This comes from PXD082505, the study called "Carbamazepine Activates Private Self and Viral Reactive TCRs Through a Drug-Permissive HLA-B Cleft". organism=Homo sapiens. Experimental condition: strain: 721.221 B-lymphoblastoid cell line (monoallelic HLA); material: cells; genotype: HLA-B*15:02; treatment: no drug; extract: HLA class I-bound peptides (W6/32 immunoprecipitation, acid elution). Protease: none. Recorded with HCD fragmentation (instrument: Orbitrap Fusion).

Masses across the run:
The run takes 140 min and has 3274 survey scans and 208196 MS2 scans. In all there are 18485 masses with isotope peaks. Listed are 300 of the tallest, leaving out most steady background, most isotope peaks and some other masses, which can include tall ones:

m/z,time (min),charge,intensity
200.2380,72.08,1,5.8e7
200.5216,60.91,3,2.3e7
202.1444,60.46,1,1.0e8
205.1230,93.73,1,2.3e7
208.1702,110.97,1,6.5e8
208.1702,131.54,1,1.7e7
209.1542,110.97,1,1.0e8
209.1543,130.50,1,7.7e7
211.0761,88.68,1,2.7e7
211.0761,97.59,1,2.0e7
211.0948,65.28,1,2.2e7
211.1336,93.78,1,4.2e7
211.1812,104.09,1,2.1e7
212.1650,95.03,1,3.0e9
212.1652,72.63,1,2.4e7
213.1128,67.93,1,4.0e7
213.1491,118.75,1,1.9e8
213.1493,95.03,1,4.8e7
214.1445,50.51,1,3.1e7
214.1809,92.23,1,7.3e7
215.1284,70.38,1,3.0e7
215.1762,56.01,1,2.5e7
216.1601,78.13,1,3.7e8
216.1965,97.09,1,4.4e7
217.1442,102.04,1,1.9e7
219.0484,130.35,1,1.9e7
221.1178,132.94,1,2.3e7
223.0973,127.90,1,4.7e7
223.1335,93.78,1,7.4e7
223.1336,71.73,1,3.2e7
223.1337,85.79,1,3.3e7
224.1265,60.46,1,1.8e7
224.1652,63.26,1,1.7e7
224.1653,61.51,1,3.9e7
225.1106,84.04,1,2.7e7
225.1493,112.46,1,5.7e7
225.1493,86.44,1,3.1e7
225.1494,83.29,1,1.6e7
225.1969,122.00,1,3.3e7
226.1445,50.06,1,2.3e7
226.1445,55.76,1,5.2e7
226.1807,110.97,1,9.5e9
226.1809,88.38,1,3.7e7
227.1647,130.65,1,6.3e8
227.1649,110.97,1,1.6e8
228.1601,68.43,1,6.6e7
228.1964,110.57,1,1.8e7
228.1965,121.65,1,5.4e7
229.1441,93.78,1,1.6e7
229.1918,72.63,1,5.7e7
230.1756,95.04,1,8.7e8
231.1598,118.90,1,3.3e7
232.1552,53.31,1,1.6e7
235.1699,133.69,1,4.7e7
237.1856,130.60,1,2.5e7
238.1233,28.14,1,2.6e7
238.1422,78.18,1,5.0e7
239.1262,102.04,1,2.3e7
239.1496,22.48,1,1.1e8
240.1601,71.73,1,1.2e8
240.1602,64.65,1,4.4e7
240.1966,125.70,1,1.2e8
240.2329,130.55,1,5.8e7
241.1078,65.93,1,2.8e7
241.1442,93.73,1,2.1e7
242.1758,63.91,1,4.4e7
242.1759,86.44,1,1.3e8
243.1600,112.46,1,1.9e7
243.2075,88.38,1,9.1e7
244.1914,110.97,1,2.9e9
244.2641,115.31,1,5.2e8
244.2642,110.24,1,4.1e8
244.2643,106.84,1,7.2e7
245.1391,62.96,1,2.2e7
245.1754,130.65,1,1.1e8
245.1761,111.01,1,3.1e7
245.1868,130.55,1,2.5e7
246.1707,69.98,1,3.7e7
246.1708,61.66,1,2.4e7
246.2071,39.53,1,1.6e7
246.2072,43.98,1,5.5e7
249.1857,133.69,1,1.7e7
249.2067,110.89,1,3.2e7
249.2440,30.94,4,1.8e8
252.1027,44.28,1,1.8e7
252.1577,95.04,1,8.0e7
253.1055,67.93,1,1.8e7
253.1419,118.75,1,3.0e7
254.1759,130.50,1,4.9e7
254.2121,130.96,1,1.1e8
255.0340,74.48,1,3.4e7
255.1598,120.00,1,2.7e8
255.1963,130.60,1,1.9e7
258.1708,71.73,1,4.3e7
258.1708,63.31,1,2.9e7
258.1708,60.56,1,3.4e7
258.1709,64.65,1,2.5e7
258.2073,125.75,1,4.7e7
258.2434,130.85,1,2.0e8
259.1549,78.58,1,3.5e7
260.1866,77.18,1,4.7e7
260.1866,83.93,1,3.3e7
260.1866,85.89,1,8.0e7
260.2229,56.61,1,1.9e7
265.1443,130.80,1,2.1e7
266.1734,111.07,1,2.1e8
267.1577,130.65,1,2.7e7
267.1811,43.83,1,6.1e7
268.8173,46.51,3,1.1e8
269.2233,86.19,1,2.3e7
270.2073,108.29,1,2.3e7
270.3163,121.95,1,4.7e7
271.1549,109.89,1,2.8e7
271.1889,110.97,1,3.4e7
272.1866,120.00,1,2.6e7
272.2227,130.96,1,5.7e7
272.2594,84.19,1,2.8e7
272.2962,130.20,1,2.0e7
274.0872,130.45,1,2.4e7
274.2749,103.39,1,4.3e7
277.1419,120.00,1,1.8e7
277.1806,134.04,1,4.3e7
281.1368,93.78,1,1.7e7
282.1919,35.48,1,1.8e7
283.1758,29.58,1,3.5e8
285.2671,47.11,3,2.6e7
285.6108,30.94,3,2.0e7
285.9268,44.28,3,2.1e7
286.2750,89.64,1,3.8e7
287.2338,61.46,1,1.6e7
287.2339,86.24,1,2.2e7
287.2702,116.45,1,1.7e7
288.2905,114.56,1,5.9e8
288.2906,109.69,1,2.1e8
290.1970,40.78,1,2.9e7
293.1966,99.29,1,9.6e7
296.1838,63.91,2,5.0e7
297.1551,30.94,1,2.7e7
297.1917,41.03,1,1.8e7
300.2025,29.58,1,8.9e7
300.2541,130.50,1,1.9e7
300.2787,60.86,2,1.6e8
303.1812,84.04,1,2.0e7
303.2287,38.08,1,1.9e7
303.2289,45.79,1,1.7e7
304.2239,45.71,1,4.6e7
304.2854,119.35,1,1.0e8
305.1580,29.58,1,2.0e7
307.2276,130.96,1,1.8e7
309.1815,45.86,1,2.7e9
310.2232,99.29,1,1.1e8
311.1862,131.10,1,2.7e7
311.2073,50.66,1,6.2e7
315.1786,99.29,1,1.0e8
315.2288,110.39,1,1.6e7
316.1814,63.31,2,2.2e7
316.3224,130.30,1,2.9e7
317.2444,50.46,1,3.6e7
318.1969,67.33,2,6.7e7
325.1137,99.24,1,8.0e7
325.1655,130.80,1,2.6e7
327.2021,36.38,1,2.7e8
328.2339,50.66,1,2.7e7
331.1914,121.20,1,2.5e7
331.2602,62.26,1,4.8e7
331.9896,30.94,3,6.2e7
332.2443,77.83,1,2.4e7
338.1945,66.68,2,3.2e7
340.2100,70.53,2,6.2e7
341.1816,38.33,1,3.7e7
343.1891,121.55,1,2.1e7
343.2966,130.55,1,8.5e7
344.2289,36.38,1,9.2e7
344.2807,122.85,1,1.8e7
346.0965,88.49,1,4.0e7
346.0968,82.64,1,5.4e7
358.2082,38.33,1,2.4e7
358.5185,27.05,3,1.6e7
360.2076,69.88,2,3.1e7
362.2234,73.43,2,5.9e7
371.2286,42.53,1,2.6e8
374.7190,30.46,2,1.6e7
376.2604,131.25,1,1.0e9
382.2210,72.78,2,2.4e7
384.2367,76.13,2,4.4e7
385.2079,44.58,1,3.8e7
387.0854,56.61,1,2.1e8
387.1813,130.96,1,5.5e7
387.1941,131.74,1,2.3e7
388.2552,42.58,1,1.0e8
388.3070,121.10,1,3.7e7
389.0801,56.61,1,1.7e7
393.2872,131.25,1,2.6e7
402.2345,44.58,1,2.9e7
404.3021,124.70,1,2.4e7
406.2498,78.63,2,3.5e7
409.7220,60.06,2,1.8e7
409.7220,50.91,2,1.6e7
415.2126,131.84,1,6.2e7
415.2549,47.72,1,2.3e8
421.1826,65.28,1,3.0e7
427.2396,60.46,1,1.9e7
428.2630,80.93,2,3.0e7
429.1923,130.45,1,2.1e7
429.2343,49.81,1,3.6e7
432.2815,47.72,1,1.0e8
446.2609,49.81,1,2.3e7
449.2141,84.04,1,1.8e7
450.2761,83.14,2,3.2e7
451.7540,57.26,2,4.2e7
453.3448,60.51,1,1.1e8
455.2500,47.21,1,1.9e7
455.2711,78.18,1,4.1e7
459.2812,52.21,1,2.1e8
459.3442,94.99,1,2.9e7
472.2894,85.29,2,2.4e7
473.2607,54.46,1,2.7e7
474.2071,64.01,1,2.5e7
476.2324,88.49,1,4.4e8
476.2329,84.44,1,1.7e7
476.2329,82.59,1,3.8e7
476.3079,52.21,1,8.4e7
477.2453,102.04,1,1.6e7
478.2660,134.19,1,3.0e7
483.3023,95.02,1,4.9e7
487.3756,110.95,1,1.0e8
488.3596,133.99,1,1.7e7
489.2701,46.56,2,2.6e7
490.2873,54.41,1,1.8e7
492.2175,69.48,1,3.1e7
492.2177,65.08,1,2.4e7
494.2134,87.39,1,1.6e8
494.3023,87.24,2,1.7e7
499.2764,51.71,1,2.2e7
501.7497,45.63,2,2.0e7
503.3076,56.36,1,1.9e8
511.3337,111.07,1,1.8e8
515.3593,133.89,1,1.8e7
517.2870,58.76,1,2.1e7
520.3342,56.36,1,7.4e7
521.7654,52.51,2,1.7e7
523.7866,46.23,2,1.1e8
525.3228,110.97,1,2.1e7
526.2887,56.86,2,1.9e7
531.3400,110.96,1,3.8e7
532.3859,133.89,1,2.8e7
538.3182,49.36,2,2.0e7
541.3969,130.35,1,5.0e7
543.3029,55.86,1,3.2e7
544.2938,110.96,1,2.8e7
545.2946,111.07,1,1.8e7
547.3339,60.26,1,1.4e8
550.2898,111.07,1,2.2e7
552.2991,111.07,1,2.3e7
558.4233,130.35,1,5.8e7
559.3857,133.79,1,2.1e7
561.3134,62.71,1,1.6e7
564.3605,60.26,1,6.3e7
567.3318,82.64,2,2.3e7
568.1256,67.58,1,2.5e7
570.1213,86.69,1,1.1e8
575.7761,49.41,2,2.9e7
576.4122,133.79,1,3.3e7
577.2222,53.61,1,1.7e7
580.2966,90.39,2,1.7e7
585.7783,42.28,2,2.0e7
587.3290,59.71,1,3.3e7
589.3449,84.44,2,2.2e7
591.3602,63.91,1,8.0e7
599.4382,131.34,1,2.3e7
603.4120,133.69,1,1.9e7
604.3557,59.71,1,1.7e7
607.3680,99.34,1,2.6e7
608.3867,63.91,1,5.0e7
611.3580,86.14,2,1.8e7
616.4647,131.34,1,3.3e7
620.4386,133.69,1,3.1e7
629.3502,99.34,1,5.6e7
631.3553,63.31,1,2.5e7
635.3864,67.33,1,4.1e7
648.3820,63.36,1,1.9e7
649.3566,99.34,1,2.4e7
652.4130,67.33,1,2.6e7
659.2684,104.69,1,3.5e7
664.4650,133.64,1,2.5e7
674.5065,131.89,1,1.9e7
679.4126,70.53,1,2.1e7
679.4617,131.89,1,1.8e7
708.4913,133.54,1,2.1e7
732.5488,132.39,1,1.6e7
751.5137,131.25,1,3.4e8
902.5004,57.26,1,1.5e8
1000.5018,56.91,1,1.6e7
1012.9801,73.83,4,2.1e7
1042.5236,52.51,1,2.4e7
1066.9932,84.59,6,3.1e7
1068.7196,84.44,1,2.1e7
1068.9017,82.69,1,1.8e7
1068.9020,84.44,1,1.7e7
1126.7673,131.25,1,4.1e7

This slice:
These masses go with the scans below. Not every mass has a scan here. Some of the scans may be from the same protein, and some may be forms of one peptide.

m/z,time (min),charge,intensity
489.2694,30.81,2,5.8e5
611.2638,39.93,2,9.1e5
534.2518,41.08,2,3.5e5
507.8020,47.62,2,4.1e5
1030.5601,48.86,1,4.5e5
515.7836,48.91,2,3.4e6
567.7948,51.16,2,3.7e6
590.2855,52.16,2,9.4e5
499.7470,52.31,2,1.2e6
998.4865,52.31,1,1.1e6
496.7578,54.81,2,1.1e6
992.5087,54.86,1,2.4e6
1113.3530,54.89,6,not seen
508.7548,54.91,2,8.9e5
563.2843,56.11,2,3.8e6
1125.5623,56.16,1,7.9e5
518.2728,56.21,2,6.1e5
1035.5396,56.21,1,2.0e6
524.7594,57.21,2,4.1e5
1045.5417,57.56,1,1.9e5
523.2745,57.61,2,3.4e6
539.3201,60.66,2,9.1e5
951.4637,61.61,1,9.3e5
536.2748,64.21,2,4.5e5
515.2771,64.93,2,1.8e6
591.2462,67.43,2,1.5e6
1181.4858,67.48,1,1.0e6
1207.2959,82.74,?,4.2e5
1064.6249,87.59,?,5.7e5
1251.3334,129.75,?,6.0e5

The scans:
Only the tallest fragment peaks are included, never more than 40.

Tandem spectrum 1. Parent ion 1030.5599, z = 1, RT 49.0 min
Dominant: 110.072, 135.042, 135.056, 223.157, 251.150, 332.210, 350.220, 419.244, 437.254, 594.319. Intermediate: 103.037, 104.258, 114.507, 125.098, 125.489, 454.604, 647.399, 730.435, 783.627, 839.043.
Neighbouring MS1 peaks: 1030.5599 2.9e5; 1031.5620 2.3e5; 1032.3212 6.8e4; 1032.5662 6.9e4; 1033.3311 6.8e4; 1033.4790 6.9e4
Ranking:
#1 HLVSPLTTY - 0.98
Source protein: Lipid scramblase CLPTM1L (CLPTM1L, Q96KA5)
Labelled peaks: 251.150 [b2]; 110.072 [H immonium]; 223.157 [a2]; 437.254 [b4]; 594.319 [y5]; 350.220 [b3]; 419.244 [b4-H2O]; 730.435 [b7-H2O]; 647.399 [b6]

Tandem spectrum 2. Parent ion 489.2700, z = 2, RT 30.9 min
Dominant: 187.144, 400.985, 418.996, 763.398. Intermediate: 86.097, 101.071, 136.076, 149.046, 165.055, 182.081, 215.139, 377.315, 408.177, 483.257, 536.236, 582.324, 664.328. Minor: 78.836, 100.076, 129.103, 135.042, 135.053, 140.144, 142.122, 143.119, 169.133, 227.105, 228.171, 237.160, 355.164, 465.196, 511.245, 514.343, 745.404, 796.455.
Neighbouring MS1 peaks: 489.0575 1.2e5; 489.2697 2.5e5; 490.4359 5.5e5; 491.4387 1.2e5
Ranking:
#1 TIVKAGPEY - 0.99
Source protein: Double-stranded RNA-binding protein Staufen homolog 2 (STAU2, Q9NUL3)
Labelled peaks: 187.144 [a2]; 763.398 [y7]; 215.139 [b2]; 182.081 [y1]; 664.328 [y6]; 136.076 [Y immonium]; 408.177 [y3]; 536.236 [y5]; 86.097 [L/I immonium]; 227.105 [internal PE]; 796.455 [b8]; 465.196 [y4]; 228.171 [internal VK]; 355.164 [internal AGPE]

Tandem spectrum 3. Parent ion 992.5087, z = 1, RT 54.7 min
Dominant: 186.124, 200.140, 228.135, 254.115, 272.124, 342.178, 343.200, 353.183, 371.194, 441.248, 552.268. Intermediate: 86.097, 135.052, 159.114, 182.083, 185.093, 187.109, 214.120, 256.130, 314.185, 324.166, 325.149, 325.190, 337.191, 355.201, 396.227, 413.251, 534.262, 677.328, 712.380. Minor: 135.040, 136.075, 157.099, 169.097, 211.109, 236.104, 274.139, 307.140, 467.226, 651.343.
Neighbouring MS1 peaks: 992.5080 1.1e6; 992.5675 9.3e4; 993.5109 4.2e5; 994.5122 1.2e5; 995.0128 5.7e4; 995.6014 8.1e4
Ranking:
#1 NINVPSSVY - 0.98
Source protein: Cyclin-Y (CCNY, Q8ND76)
Labelled peaks: 342.178 [b3]; 552.268 [y5]; 228.135 [b2]; 371.194 [internal VPSS]; 200.140 [a2]; 254.115 [internal PSS-H2O]; 441.248 [b4]; 272.124 [internal PSS]; 186.124 [internal NV-CO]; 187.109 [internal SV]; 185.093 [internal PS]; 214.120 [internal NV]; 413.251 [a4]; 182.083 [y1]; 159.114 [internal SV-CO]; 256.130 [internal SSV-H2O]; 314.185 [a3]; 534.262 [y5-H2O]; 86.097 [L/I immonium]; 169.097 [internal SV-H2O]; 157.099 [internal PS-CO]; 651.343 [y6]; 274.139 [internal SSV]; 136.075 [Y immonium]

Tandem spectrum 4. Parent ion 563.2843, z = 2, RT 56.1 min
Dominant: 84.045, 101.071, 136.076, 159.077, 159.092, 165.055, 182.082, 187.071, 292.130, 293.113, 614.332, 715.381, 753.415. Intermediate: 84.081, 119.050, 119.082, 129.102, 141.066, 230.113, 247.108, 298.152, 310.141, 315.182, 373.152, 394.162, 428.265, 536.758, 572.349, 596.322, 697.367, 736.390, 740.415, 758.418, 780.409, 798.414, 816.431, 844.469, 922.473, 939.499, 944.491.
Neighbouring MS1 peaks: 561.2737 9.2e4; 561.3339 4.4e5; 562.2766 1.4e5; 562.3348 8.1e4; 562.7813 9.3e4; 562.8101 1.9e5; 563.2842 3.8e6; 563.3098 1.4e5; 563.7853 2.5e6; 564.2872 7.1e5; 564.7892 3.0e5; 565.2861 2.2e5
Ranking:
#1 DAWKLTTQY - 0.99
Source protein: Anoctamin-5 (ANO5, Q75V66)
Labelled peaks: 159.077 [a2]; 159.092 [W immonium]; 182.082 [y1]; 136.076 [Y immonium]; 293.113 [y2-NH3]; 84.045 [Q-NH3 immonium]; 187.071 [b2]; 101.071 [Q immonium]; 292.130 [y2-H2O]; 753.415 [y6]; 614.332 [b5]; 715.381 [b6]; 373.152 [b3]; 230.113 [internal TQ]; 939.499 [y7]; 798.414 [b7-H2O]; 315.182 [internal WK]; 84.081 [K-NH3 immonium]; 596.322 [b5-H2O]; 697.367 [b6-H2O]; 922.473 [y7-NH3]; 816.431 [b7]; 736.390 [y6-NH3]; 310.141 [y2]; 944.491 [b8]; 394.162 [y3-NH3]; 428.265 [internal WKL]

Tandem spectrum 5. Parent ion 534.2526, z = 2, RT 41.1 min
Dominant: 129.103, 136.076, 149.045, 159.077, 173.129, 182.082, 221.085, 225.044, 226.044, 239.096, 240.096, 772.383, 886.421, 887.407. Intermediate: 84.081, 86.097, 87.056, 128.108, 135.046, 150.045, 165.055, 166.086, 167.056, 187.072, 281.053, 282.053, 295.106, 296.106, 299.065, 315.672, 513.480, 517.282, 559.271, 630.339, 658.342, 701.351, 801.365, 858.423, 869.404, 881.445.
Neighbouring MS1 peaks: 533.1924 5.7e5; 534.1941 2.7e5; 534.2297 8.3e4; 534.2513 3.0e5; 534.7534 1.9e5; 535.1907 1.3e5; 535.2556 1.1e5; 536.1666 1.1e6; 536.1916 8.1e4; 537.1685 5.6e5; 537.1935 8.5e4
Ranking:
#1 DALRCVNNY - 0.98
Source protein: TIP41-like protein (TIPRL, O75663)
Labelled peaks: 136.076 [Y immonium]; 159.077 [a2]; 886.421 [b8]; 772.383 [b7]; 182.082 [y1]; 86.097 [L/I immonium]; 658.342 [b6]; 87.056 [N immonium]; 187.072 [b2]; 869.404 [b8-NH3]; 559.271 [b5]; 881.445 [y7]

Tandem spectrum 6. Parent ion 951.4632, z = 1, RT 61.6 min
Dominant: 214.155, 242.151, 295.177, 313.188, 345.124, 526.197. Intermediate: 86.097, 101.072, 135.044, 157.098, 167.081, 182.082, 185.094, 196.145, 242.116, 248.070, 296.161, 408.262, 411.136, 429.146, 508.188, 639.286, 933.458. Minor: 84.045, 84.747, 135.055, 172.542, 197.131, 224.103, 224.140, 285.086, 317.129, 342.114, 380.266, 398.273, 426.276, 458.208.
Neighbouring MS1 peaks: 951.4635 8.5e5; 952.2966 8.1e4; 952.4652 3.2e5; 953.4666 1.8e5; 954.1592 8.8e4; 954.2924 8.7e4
Ranking:
#1 QIALPSGCY - 0.99
Source protein: Deoxyuridine 5'-triphosphate nucleotidohydrolase, mitochondrial (DUT, P33316)
Labelled peaks: 526.197 [y5]; 313.188 [b3]; 242.151 [b2]; 345.124 [internal PSGC]; 214.155 [a2]; 86.097 [L/I immonium]; 639.286 [y6]; 185.094 [internal PS]; 408.262 [b4-H2O]; 157.098 [internal PS-CO]; 248.070 [internal SGC]; 242.116 [internal PSG]; 182.082 [y1]; 508.188 [y5-H2O]; 429.146 [y4]; 101.072 [a1]; 933.458 [precursor-H2O]; 167.081 [internal PS-H2O]; 411.136 [y4-H2O]; 224.103 [internal PSG-H2O]; 426.276 [b4]; 342.114 [y3]; 285.086 [y2]; 84.045 [Q-NH3 immonium]

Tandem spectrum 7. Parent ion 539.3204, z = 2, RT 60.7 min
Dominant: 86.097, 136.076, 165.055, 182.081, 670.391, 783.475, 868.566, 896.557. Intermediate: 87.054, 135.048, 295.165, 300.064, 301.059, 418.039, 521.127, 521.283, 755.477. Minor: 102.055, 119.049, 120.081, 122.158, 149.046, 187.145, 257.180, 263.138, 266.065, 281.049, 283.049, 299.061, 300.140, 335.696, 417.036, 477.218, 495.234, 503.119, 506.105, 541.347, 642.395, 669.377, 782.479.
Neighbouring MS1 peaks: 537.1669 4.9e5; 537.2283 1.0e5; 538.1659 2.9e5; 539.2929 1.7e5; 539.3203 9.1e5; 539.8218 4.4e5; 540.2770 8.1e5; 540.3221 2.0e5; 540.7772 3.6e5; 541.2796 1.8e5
Ranking:
#1 TLRAVELLY - 0.98
Source protein: Mediator of RNA polymerase II transcription subunit 24 (MED24, O75448)
Labelled peaks: 783.475 [b7]; 86.097 [L/I immonium]; 670.391 [b6]; 182.081 [y1]; 896.557 [b8]; 136.076 [Y immonium]; 868.566 [a8]; 295.165 [y2]; 755.477 [a7]; 335.696 [b6 2+]; 541.347 [b5]; 187.145 [a2]; 102.055 [E immonium]; 642.395 [a6]

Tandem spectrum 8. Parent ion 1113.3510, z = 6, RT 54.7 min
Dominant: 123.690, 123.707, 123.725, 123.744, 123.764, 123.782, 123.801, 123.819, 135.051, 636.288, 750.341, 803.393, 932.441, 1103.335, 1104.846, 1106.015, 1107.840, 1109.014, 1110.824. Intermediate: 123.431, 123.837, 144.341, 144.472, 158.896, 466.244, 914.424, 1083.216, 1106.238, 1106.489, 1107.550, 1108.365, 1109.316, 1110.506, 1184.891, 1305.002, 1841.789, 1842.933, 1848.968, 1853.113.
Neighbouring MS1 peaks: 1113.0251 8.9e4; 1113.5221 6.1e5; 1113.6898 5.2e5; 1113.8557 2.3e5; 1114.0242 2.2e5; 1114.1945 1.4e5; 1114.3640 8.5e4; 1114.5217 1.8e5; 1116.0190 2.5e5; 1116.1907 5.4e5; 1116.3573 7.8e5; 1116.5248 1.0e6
Ranking: not identified

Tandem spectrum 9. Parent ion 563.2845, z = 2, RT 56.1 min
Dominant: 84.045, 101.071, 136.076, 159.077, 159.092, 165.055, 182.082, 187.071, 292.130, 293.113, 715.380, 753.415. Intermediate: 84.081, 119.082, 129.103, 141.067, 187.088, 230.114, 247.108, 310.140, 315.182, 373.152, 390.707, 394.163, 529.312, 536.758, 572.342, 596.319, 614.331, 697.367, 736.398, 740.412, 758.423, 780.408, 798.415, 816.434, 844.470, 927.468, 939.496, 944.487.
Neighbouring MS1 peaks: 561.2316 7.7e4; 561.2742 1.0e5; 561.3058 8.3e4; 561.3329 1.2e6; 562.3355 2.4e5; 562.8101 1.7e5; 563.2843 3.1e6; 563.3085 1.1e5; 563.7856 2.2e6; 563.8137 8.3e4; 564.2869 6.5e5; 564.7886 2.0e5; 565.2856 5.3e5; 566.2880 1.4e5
The same precursor as scan 4 and at about the same time. The peaks in common include that scan's b5, b6, b7, b8, y1, y2, y6 and y7.
Ranking:
#1 DAWKLTTQY - 0.99
Source protein: Anoctamin-5 (ANO5, Q75V66)
Labelled peaks: 159.077 [a2]; 159.092 [W immonium]; 182.082 [y1]; 136.076 [Y immonium]; 293.113 [y2-NH3]; 84.045 [Q-NH3 immonium]; 101.071 [Q immonium]; 187.071 [b2]; 292.130 [y2-H2O]; 753.415 [y6]; 715.380 [b6]; 798.415 [b7-H2O]; 614.331 [b5]; 373.152 [b3]; 230.114 [internal TQ]; 939.496 [y7]; 697.367 [b6-H2O]; 315.182 [internal WK]; 596.319 [b5-H2O]; 84.081 [K-NH3 immonium]; 394.163 [y3-NH3]; 816.434 [b7]; 310.140 [y2]; 944.487 [b8]; 529.312 [internal WKLT]; 927.468 [b8-NH3]

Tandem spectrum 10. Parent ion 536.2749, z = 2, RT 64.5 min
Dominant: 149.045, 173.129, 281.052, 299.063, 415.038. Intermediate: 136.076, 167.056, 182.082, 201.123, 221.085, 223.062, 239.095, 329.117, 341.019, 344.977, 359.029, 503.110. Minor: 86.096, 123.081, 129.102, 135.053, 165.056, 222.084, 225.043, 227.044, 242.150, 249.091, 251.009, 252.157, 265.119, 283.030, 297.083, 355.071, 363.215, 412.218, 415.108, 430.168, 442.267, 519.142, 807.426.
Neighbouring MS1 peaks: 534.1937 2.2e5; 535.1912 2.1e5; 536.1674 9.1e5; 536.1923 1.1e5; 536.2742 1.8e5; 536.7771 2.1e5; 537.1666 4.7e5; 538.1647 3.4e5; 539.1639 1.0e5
Ranking:
#1 TVIQSLTM(ox)Y - 0.85
Source protein: Symplekin (SYMPK, Q92797)
Labelled peaks: 173.129 [a2]; 201.123 [b2]; 136.076 [Y immonium]; 182.082 [y1]; 329.117 [y2]; 86.096 [L/I immonium]; 430.168 [y3]; 807.426 [y7-CH4SO]; 265.119 [y2-CH4SO]; 442.267 [b4]

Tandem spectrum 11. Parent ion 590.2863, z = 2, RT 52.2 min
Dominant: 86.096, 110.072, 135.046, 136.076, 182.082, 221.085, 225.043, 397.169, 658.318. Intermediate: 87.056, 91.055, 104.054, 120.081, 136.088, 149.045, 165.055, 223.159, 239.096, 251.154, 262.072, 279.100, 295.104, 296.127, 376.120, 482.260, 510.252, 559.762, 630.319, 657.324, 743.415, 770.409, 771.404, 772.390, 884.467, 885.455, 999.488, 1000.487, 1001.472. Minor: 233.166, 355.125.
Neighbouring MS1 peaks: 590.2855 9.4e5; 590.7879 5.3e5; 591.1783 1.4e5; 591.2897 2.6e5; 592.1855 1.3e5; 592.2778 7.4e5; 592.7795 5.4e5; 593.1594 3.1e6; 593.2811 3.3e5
Ranking:
#1 MQHIFLNNY - 0.99
Source protein: Inositol 1,4,5-trisphosphate-gated calcium channel ITPR3 (ITPR3, Q14573)
Labelled peaks: 136.076 [Y immonium]; 397.169 [b3]; 86.096 [L/I immonium]; 110.072 [H immonium]; 182.082 [y1]; 510.252 [b4]; 120.081 [F immonium]; 104.054 [M immonium]; 657.324 [b5]; 87.056 [N immonium]; 296.127 [y2]; 279.100 [y2-NH3]; 770.409 [b6]; 482.260 [a4]; 251.154 [internal HI]; 223.159 [internal HI-CO]

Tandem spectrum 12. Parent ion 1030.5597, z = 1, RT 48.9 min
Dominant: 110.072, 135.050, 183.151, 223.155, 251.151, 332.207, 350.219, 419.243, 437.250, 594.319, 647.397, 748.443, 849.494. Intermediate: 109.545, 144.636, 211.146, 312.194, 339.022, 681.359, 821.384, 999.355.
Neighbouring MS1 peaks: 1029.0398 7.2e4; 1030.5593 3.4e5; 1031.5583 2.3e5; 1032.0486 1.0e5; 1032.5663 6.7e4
Same precursor as scan 1 and at about the same time. The peaks in common include scan 1's b2, b3, b4, b6 and y5.
Ranking:
#1 HLVSPLTTY - 0.99
Source protein: Lipid scramblase CLPTM1L (CLPTM1L, Q96KA5)
Labelled peaks: 251.151 [b2]; 110.072 [H immonium]; 223.155 [a2]; 437.250 [b4]; 594.319 [y5]; 350.219 [b3]; 419.243 [b4-H2O]; 748.443 [b7]; 183.151 [internal PL-CO]; 849.494 [b8]; 647.397 [b6]; 312.194 [internal PLT]; 211.146 [internal PL]; 681.359 [y6]

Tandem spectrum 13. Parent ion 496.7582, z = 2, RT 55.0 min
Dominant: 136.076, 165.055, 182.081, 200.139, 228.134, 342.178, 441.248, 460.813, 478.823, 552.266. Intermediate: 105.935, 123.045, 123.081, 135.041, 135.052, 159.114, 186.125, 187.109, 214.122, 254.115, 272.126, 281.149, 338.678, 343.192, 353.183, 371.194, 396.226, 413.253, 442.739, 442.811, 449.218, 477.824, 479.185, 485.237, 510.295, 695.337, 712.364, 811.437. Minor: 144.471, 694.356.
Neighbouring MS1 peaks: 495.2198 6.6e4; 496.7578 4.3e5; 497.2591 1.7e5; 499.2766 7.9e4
The same neutral mass as scan 3, in a different charge state and at about the same time. The peaks in common include that scan's b2, b3, b4, y1 and y5.
Ranking:
#1 NINVPSSVY - 0.98
Source protein: Cyclin-Y (CCNY, Q8ND76)
Labelled peaks: 182.081 [y1]; 136.076 [Y immonium]; 342.178 [b3]; 441.248 [b4]; 228.134 [b2]; 200.139 [a2]; 552.266 [y5]; 413.253 [a4]; 281.149 [y2]; 254.115 [internal PSS-H2O]; 371.194 [internal VPSS]; 712.364 [b7]; 811.437 [b8]; 187.109 [internal SV]; 272.126 [internal PSS]; 159.114 [internal SV-CO]; 695.337 [b7-NH3]; 694.356 [b7-H2O]

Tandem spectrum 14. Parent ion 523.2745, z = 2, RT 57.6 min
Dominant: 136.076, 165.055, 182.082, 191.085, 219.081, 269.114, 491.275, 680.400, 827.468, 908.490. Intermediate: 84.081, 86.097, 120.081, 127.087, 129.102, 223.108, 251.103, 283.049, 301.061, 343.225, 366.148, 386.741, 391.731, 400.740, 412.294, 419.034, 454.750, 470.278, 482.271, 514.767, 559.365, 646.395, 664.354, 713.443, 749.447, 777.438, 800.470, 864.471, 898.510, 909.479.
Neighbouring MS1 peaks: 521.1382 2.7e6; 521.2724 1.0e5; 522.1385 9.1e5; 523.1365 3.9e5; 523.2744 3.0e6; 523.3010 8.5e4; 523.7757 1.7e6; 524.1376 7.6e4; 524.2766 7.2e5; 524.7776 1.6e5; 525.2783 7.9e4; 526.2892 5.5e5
Ranking:
#1 M(ox)AFKLGLSY - 0.99
Source protein: DNA-dependent protein kinase catalytic subunit (PRKDC, P78527)
Labelled peaks: 182.082 [y1]; 269.114 [y2]; 491.275 [precursor-CH4SO 2+]; 191.085 [a2]; 136.076 [Y immonium]; 827.468 [y7]; 219.081 [b2]; 680.400 [y6]; 86.097 [L/I immonium]; 366.148 [b3]; 777.438 [b7]; 898.510 [y8]; 864.471 [b8]; 84.081 [K-NH3 immonium]; 120.081 [F immonium]; 412.294 [internal KLGL]; 514.767 [precursor-NH3 2+]; 800.470 [b8-CH4SO]; 251.103 [y2-H2O]; 664.354 [b6]

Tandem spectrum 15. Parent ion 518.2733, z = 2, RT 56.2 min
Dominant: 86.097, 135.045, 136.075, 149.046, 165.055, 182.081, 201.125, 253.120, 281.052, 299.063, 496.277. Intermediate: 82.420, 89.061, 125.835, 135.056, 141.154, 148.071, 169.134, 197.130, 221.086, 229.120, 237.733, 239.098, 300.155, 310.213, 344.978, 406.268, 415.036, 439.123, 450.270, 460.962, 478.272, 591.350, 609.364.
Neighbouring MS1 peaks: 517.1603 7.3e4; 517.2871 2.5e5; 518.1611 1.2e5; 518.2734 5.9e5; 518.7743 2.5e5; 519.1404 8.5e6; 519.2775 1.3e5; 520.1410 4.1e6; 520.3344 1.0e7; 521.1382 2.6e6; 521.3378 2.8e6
Ranking:
#1 EVAPVISSAY - 0.99
Source protein: Zinc finger protein Helios (IKZF2, Q9UKS7)
Labelled peaks: 182.081 [y1]; 136.075 [Y immonium]; 201.125 [a2]; 496.277 [b5]; 253.120 [y2]; 86.097 [L/I immonium]; 169.134 [internal PV-CO]; 478.272 [b5-H2O]; 591.350 [b6-H2O]; 609.364 [b6]; 197.130 [internal PV]; 229.120 [b2]; 310.213 [internal PVI]; 300.155 [b3]

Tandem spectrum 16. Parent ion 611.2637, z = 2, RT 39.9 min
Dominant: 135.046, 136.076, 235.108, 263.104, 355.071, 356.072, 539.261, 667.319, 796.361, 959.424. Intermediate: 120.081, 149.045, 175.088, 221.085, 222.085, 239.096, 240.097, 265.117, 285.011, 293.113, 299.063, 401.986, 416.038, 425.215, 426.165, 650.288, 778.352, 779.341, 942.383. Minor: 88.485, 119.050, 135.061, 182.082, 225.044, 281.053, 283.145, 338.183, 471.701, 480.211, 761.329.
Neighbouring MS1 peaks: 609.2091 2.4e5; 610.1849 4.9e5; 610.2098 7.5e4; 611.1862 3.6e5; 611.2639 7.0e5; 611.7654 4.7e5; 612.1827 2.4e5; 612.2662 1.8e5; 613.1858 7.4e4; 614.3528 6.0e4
Ranking:
#1 DFYEQNSRY - 0.99
Source protein: Alpha-N-acetylglucosaminidase (NAGLU, P54802)
Labelled peaks: 235.108 [a2]; 136.076 [Y immonium]; 796.361 [y6]; 959.424 [y7]; 667.319 [y5]; 263.104 [b2]; 539.261 [y4]; 120.081 [F immonium]; 778.352 [y6-H2O]; 293.113 [internal YE]; 265.117 [internal YE-CO]; 425.215 [y3]; 650.288 [y5-NH3]; 779.341 [y6-NH3]; 426.165 [b3]; 338.183 [y2]; 182.082 [y1]; 471.701 [y7-NH3 2+]; 480.211 [y7 2+]

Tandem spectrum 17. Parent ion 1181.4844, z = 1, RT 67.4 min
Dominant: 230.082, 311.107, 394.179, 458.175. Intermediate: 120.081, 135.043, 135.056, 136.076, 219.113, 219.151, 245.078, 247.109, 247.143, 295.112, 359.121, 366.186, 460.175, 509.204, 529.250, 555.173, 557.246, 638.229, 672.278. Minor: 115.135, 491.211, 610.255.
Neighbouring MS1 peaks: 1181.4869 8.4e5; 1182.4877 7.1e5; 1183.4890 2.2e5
Ranking:
#1 YM(ox)FVDENTF - 0.95
Source protein: Retrotransposon Gag-like protein 8A (RTL8A, Q9BWD3) (or a close relative)
Labelled peaks: 311.107 [b2]; 458.175 [b3]; 394.179 [b3-CH4SO]; 529.250 [a4]; 136.076 [Y immonium]; 219.151 [internal FV-CO]; 295.112 [internal M(ox)F]; 120.081 [F immonium]; 247.109 [b2-CH4SO]; 245.078 [internal DE]; 509.204 [internal M(ox)FVD]; 557.246 [b4]; 247.143 [internal FV]; 359.121 [internal DEN]; 672.278 [b5]; 491.211 [internal FVDE]

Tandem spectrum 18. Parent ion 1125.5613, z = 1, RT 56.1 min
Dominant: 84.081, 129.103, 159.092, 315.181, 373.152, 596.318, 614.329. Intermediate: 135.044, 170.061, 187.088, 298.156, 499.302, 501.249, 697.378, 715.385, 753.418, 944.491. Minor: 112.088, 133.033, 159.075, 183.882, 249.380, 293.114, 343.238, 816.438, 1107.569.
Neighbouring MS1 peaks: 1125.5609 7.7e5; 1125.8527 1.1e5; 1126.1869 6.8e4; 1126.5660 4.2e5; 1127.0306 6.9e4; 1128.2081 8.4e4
Same neutral mass as scan 4, in a different charge state and at about the same time. Recurring here: that scan's b3, b5, b6, b7, b8 and y6.
Ranking:
#1 DAWKLTTQY - 0.99
Source protein: Anoctamin-5 (ANO5, Q75V66)
Labelled peaks: 159.092 [W immonium]; 614.329 [b5]; 373.152 [b3]; 315.181 [internal WK]; 84.081 [K-NH3 immonium]; 596.318 [b5-H2O]; 715.385 [b6]; 501.249 [b4]; 697.378 [b6-H2O]; 753.418 [y6]; 944.491 [b8]; 499.302 [internal AWKL]; 1107.569 [precursor-H2O]; 343.238 [internal KLT]; 816.438 [b7]; 159.075 [a2]

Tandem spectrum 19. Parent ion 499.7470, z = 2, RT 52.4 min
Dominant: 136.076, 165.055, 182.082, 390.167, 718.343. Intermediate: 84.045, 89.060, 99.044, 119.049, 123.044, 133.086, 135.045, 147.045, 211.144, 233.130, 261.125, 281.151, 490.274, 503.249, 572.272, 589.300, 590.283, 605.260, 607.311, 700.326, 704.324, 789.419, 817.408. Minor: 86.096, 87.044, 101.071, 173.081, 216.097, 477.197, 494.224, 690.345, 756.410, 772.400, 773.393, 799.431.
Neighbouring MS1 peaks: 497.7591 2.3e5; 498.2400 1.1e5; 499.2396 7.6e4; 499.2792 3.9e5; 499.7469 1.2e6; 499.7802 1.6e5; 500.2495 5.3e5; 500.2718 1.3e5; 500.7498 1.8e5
Ranking:
#1 LPYESQVY - 0.90
Source protein: Syntaxin-binding protein 1 (STXBP1, P61764)
Labelled peaks: 182.082 [y1]; 136.076 [Y immonium]; 718.343 [b6]; 390.167 [internal PYE]; 84.045 [E-H2O immonium]; 700.326 [b6-H2O]; 605.260 [internal PYESQ]; 503.249 [b4]; 281.151 [y2]; 704.324 [internal PYESQV]; 590.283 [b5]; 817.408 [b7]; 261.125 [internal PY]; 572.272 [b5-H2O]; 789.419 [a7]; 211.144 [b2]; 233.130 [internal PY-CO]; 101.071 [Q immonium]; 86.096 [L/I immonium]; 477.197 [internal PYES]; 216.097 [internal SQ]; 690.345 [a6]

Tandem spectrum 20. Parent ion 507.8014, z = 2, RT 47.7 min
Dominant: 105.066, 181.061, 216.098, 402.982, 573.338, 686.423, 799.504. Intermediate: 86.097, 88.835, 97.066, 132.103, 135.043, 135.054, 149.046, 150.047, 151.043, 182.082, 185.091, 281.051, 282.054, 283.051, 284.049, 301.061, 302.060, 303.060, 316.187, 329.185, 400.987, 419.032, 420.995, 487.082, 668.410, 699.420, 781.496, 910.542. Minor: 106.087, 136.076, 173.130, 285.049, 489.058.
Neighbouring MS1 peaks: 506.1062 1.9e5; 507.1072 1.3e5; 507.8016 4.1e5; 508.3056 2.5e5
Ranking:
#1 SQILRTPSL - 0.90
Source protein: FERM domain-containing protein 4A (FRMD4A, Q9P2Q2)
Labelled peaks: 799.504 [y7]; 216.098 [b2]; 686.423 [y6]; 573.338 [y5]; 329.185 [b3]; 910.542 [y8-NH3]; 316.187 [y3]; 86.097 [L/I immonium]; 699.420 [b6]; 668.410 [y6-H2O]; 132.103 [y1]; 781.496 [y7-H2O]; 185.091 [internal PS]

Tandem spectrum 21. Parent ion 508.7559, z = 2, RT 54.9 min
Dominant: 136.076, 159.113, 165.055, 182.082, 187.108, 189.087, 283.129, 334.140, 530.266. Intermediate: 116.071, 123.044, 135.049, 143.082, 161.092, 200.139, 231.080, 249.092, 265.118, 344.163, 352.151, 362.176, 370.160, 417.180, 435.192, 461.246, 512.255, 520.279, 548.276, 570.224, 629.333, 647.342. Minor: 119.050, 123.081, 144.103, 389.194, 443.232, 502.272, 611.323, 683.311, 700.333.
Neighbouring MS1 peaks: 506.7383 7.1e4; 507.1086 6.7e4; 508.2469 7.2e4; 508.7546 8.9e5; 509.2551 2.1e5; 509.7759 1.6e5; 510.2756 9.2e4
Ranking:
#1 SVM(ox)TLVSTY - 0.99
Source protein: Translocon-associated protein subunit gamma (SSR3, Q9UNL2)
Labelled peaks: 182.082 [y1]; 136.076 [Y immonium]; 159.113 [a2]; 283.129 [y2]; 530.266 [b5-H2O]; 189.087 [internal ST]; 334.140 [b3]; 187.108 [b2]; 249.092 [internal M(ox)T]; 362.176 [internal M(ox)TL]; 417.180 [b4-H2O]; 161.092 [internal ST-CO]; 461.246 [internal VM(ox)TL]; 435.192 [b4]; 548.276 [b5]; 265.118 [y2-H2O]; 629.333 [b6-H2O]; 352.151 [y3-H2O]; 520.279 [a5]; 647.342 [b6]; 370.160 [y3]; 231.080 [internal M(ox)T-H2O]; 344.163 [internal M(ox)TL-H2O]

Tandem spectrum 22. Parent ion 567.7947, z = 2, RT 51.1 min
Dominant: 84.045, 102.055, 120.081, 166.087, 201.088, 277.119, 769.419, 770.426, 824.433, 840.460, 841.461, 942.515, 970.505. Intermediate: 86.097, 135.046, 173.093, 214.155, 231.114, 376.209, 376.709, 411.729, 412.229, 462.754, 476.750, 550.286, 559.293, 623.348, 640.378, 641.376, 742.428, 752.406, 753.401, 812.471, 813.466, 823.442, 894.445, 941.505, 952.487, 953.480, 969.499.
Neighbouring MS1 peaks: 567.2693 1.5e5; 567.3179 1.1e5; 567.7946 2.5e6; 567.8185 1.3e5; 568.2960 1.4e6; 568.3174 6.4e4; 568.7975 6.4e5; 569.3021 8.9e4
Ranking:
#1 QLRELEAEF - 0.50
#2 QIRELEAEF - 0.50
Source protein: Homeobox protein MOX-1 (MEOX1, P50221) (or a close relative)
Labelled peaks (first sequence): 166.087 [y1]; 120.081 [F immonium]; 277.119 [y2-H2O]; 102.055 [E immonium]; 84.045 [E-H2O immonium]; 201.088 [internal EA]; 769.419 [b6]; 840.460 [b7]; 823.442 [b7-NH3]; 969.499 [b8]; 173.093 [internal EA-CO]; 623.348 [b5-NH3]; 86.097 [L/I immonium]; 214.155 [a2]; 411.729 [b7-H2O 2+]; 640.378 [b5]; 941.505 [a8]; 376.209 [b6-H2O 2+]

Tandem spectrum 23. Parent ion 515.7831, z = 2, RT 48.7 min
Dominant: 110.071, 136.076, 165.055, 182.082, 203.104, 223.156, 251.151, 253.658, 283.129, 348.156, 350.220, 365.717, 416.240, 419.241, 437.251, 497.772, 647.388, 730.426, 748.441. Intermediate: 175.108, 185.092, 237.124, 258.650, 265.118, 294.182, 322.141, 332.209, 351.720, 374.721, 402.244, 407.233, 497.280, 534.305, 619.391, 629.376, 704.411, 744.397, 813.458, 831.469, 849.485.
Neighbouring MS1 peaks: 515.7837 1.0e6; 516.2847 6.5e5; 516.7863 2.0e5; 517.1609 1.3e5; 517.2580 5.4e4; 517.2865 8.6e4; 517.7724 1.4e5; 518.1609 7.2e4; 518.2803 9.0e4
The same neutral mass as scan 12, in a different charge state and at about the same time. Shared peaks include scan 12's b2, b3, b4, b6, b7 and b8.
Ranking:
#1 HLVSPLTTY - 0.99
Source protein: Lipid scramblase CLPTM1L (CLPTM1L, Q96KA5)
Labelled peaks: 182.082 [y1]; 283.129 [y2]; 730.426 [b7-H2O]; 251.151 [b2]; 647.388 [b6]; 437.251 [b4]; 136.076 [Y immonium]; 110.071 [H immonium]; 223.156 [a2]; 419.241 [b4-H2O]; 203.104 [internal TT]; 748.441 [b7]; 365.717 [b7-H2O 2+]; 416.240 [b8-H2O 2+]; 350.220 [b3]; 332.209 [b3-H2O]; 185.092 [internal SP]; 831.469 [b8-H2O]; 265.118 [y2-H2O]; 175.108 [internal TT-CO]; 619.391 [a6]; 258.650 [b5-H2O 2+]; 849.485 [b8]; 534.305 [b5]; 629.376 [b6-H2O]; 374.721 [b7 2+]

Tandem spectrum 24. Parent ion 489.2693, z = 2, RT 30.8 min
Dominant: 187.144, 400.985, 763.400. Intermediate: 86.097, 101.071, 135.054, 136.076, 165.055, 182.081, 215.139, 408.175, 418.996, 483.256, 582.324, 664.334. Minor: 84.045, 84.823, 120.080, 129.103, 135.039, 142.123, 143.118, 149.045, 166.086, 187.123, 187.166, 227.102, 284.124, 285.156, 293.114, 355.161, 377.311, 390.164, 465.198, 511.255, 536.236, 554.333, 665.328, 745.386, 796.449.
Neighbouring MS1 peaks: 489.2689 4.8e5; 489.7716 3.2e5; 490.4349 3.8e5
The same precursor as scan 2 and at about the same time. Recurring here: scan 2's b2, b8, y1, y3, y4, y5, y6 and y7.
Ranking:
#1 TIVKAGPEY - 0.99
Source protein: Double-stranded RNA-binding protein Staufen homolog 2 (STAU2, Q9NUL3)
Labelled peaks: 187.144 [a2]; 763.400 [y7]; 215.139 [b2]; 182.081 [y1]; 664.334 [y6]; 136.076 [Y immonium]; 86.097 [L/I immonium]; 408.175 [y3]; 355.161 [internal AGPE]; 227.102 [internal PE]; 465.198 [y4]; 536.236 [y5]; 745.386 [y7-H2O]; 284.124 [internal GPE]; 293.114 [y2-H2O]; 796.449 [b8]; 84.045 [E-H2O immonium]; 390.164 [y3-H2O]

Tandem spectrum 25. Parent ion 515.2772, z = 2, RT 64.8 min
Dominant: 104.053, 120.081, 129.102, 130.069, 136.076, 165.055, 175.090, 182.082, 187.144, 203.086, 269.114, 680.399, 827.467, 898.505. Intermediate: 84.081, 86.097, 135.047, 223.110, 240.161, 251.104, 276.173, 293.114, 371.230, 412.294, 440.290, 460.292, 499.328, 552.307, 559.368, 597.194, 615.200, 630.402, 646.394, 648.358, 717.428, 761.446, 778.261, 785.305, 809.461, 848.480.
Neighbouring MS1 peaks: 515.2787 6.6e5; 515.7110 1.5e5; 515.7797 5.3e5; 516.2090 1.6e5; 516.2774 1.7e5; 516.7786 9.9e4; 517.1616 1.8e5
Against scan 14, the neutral mass is about 15.99 Da lighter. Shared peaks include scan 14's y1, y2, y6, y7 and y8. Shifted by that mass: that scan's b2 to 203.086, b6 to 648.358, b7 to 761.446, b8 to 848.480.
Ranking:
#1 MAFKLGLSY - 0.99
Source protein: DNA-dependent protein kinase catalytic subunit (PRKDC, P78527)
Labelled peaks: 175.090 [a2]; 182.082 [y1]; 104.053 [M immonium]; 827.467 [y7]; 898.505 [y8]; 136.076 [Y immonium]; 269.114 [y2]; 203.086 [b2]; 680.399 [y6]; 120.081 [F immonium]; 84.081 [K-NH3 immonium]; 412.294 [internal KLGL]; 276.173 [internal FK]; 460.292 [internal AFKL]; 761.446 [b7]; 552.307 [y5]; 86.097 [L/I immonium]; 809.461 [y7-H2O]; 848.480 [b8]; 648.358 [b6]; 371.230 [internal LGLS]; 251.104 [y2-H2O]

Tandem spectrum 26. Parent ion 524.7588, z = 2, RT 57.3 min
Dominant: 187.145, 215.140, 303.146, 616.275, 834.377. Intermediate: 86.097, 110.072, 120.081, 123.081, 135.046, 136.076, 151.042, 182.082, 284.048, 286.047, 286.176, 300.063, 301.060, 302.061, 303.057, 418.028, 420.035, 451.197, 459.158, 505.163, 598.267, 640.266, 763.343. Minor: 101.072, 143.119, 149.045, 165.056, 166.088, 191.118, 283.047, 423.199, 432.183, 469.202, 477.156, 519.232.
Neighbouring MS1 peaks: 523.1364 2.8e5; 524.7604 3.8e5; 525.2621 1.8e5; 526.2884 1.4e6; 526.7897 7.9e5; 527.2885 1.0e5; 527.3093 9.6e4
Ranking:
#1 TLAFPSEHF - 0.99
Source protein: Equilibrative nucleobase transporter 1 (SLC43A3, Q8NBI5)
Labelled peaks: 187.145 [a2]; 616.275 [y5]; 215.140 [b2]; 834.377 [y7]; 303.146 [y2]; 286.176 [b3]; 763.343 [y6]; 120.081 [F immonium]; 110.072 [H immonium]; 86.097 [L/I immonium]; 598.267 [y5-H2O]; 451.197 [internal PSEH]; 166.088 [y1]; 432.183 [y3]

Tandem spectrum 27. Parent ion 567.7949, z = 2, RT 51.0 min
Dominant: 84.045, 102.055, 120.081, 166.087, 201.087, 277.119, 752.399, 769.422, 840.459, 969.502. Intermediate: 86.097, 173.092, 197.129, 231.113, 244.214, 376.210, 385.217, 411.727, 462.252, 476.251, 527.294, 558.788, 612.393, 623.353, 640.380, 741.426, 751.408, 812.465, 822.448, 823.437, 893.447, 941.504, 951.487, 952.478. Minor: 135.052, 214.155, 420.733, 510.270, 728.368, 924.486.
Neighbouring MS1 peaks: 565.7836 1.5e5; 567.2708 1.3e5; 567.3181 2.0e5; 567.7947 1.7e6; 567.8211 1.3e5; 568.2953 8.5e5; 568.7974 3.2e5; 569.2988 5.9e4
Ranking:
#1 QLRELEAEF - 0.50
#2 QIRELEAEF - 0.50
Source protein: Homeobox protein MOX-1 (MEOX1, P50221) (or a close relative)
Labelled peaks (first sequence): 166.087 [y1]; 120.081 [F immonium]; 969.502 [b8]; 840.459 [b7]; 769.422 [b6]; 277.119 [y2-H2O]; 102.055 [E immonium]; 201.087 [internal EA]; 84.045 [E-H2O immonium]; 752.399 [b6-NH3]; 941.504 [a8]; 823.437 [b7-NH3]; 411.727 [b7-H2O 2+]; 476.251 [b8-H2O 2+]; 812.465 [a7]; 952.478 [b8-NH3]; 173.092 [internal EA-CO]; 623.353 [b5-NH3]; 376.210 [b6-H2O 2+]; 640.380 [b5]; 558.788 [precursor-H2O 2+]; 741.426 [a6]; 951.487 [b8-H2O]; 86.097 [L/I immonium]; 385.217 [b6 2+]; 822.448 [b7-H2O]; 751.408 [b6-H2O]; 893.447 [y7]; 527.294 [b4]; 510.270 [b4-NH3]; 214.155 [a2]; 420.733 [b7 2+]

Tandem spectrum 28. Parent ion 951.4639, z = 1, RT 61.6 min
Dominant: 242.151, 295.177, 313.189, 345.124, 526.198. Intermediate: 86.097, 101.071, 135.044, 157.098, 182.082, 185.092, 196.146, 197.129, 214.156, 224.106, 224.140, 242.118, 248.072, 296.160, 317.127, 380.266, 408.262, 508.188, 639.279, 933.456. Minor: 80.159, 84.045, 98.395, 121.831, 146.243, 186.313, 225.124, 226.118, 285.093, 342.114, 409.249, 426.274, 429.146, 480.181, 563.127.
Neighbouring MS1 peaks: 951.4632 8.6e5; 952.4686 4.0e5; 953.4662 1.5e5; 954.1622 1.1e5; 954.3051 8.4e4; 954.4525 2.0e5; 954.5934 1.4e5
Same precursor as scan 6 and at about the same time. Shared peaks include scan 6's b3, b4, y1, y2, y3, y4, y5 and y6.
Ranking:
#1 QIALPSGCY - 0.99
Source protein: Deoxyuridine 5'-triphosphate nucleotidohydrolase, mitochondrial (DUT, P33316)
Labelled peaks: 526.198 [y5]; 313.189 [b3]; 242.151 [b2]; 345.124 [internal PSGC]; 214.156 [a2]; 185.092 [internal PS]; 639.279 [y6]; 86.097 [L/I immonium]; 408.262 [b4-H2O]; 508.188 [y5-H2O]; 157.098 [internal PS-CO]; 101.071 [a1]; 933.456 [precursor-H2O]; 182.082 [y1]; 248.072 [internal SGC]; 285.093 [y2]; 429.146 [y4]; 84.045 [Q-NH3 immonium]; 426.274 [b4]; 342.114 [y3]; 409.249 [b4-NH3]

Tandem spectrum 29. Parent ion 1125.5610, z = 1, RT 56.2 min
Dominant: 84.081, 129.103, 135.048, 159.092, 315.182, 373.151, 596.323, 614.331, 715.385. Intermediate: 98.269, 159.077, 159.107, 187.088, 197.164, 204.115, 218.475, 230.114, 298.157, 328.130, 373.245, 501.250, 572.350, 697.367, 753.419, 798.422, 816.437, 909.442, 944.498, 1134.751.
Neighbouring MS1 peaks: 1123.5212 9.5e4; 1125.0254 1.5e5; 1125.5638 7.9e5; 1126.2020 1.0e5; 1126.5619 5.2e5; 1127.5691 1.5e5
Same precursor as scan 18 and at about the same time. Recurring here: that scan's b3, b4, b5, b6, b7, b8 and y6.
Ranking:
#1 DAWKLTTQY - 0.99
Source protein: Anoctamin-5 (ANO5, Q75V66)
Labelled peaks: 159.092 [W immonium]; 614.331 [b5]; 596.323 [b5-H2O]; 315.182 [internal WK]; 373.151 [b3]; 715.385 [b6]; 84.081 [K-NH3 immonium]; 753.419 [y6]; 697.367 [b6-H2O]; 230.114 [internal TQ]; 798.422 [b7-H2O]; 501.250 [b4]; 816.437 [b7]; 159.077 [a2]; 944.498 [b8]

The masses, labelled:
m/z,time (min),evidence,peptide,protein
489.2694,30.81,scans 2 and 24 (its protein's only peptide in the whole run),TIVKAGPEY,STAU2 (rests on one peptide)
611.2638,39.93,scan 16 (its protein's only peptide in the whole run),DFYEQNSRY,NAGLU (rests on one peptide)
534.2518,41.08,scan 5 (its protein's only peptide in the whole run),DALRCVNNY,TIPRL (rests on one peptide)
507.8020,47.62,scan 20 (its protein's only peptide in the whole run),SQILRTPSL,FRMD4A (rests on one peptide)
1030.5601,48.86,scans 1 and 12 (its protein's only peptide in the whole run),HLVSPLTTY,CLPTM1L (rests on one peptide)
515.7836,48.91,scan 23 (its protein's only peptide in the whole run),HLVSPLTTY,CLPTM1L (rests on one peptide)
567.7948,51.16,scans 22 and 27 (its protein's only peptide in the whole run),QLRELEAEF (I or L uncertain),MEOX1 (or a close relative) (rests on one peptide)
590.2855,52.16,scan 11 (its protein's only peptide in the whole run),MQHIFLNNY,ITPR3 (rests on one peptide)
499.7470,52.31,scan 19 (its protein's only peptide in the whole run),LPYESQVY,STXBP1 (rests on one peptide)
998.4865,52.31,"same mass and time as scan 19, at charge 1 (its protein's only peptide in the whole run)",LPYESQVY,STXBP1 (rests on one peptide)
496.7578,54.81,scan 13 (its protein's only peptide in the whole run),NINVPSSVY,CCNY (rests on one peptide)
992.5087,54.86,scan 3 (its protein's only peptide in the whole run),NINVPSSVY,CCNY (rests on one peptide)
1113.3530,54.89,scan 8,unknown,-
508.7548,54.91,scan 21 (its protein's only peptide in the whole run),SVM(ox)TLVSTY,SSR3 (rests on one peptide)
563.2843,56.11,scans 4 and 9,DAWKLTTQY,ANO5
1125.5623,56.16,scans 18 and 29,DAWKLTTQY,ANO5
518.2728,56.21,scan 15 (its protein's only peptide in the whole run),EVAPVISSAY,IKZF2 (rests on one peptide)
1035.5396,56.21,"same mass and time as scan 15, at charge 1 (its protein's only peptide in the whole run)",EVAPVISSAY,IKZF2 (rests on one peptide)
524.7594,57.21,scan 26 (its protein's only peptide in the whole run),TLAFPSEHF,SLC43A3 (rests on one peptide)
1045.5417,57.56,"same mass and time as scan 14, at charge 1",M(ox)AFKLGLSY,PRKDC
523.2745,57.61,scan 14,M(ox)AFKLGLSY,PRKDC
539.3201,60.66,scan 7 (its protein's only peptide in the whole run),TLRAVELLY,MED24 (rests on one peptide)
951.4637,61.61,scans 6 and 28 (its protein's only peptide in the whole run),QIALPSGCY,DUT (rests on one peptide)
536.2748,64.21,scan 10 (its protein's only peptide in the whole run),TVIQSLTM(ox)Y,SYMPK (rests on one peptide)
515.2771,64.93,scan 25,MAFKLGLSY,PRKDC
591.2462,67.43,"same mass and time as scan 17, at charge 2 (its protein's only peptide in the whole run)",YM(ox)FVDENTF,RTL8A (or a close relative) (rests on one peptide)
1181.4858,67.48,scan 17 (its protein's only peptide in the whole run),YM(ox)FVDENTF,RTL8A (or a close relative) (rests on one peptide)
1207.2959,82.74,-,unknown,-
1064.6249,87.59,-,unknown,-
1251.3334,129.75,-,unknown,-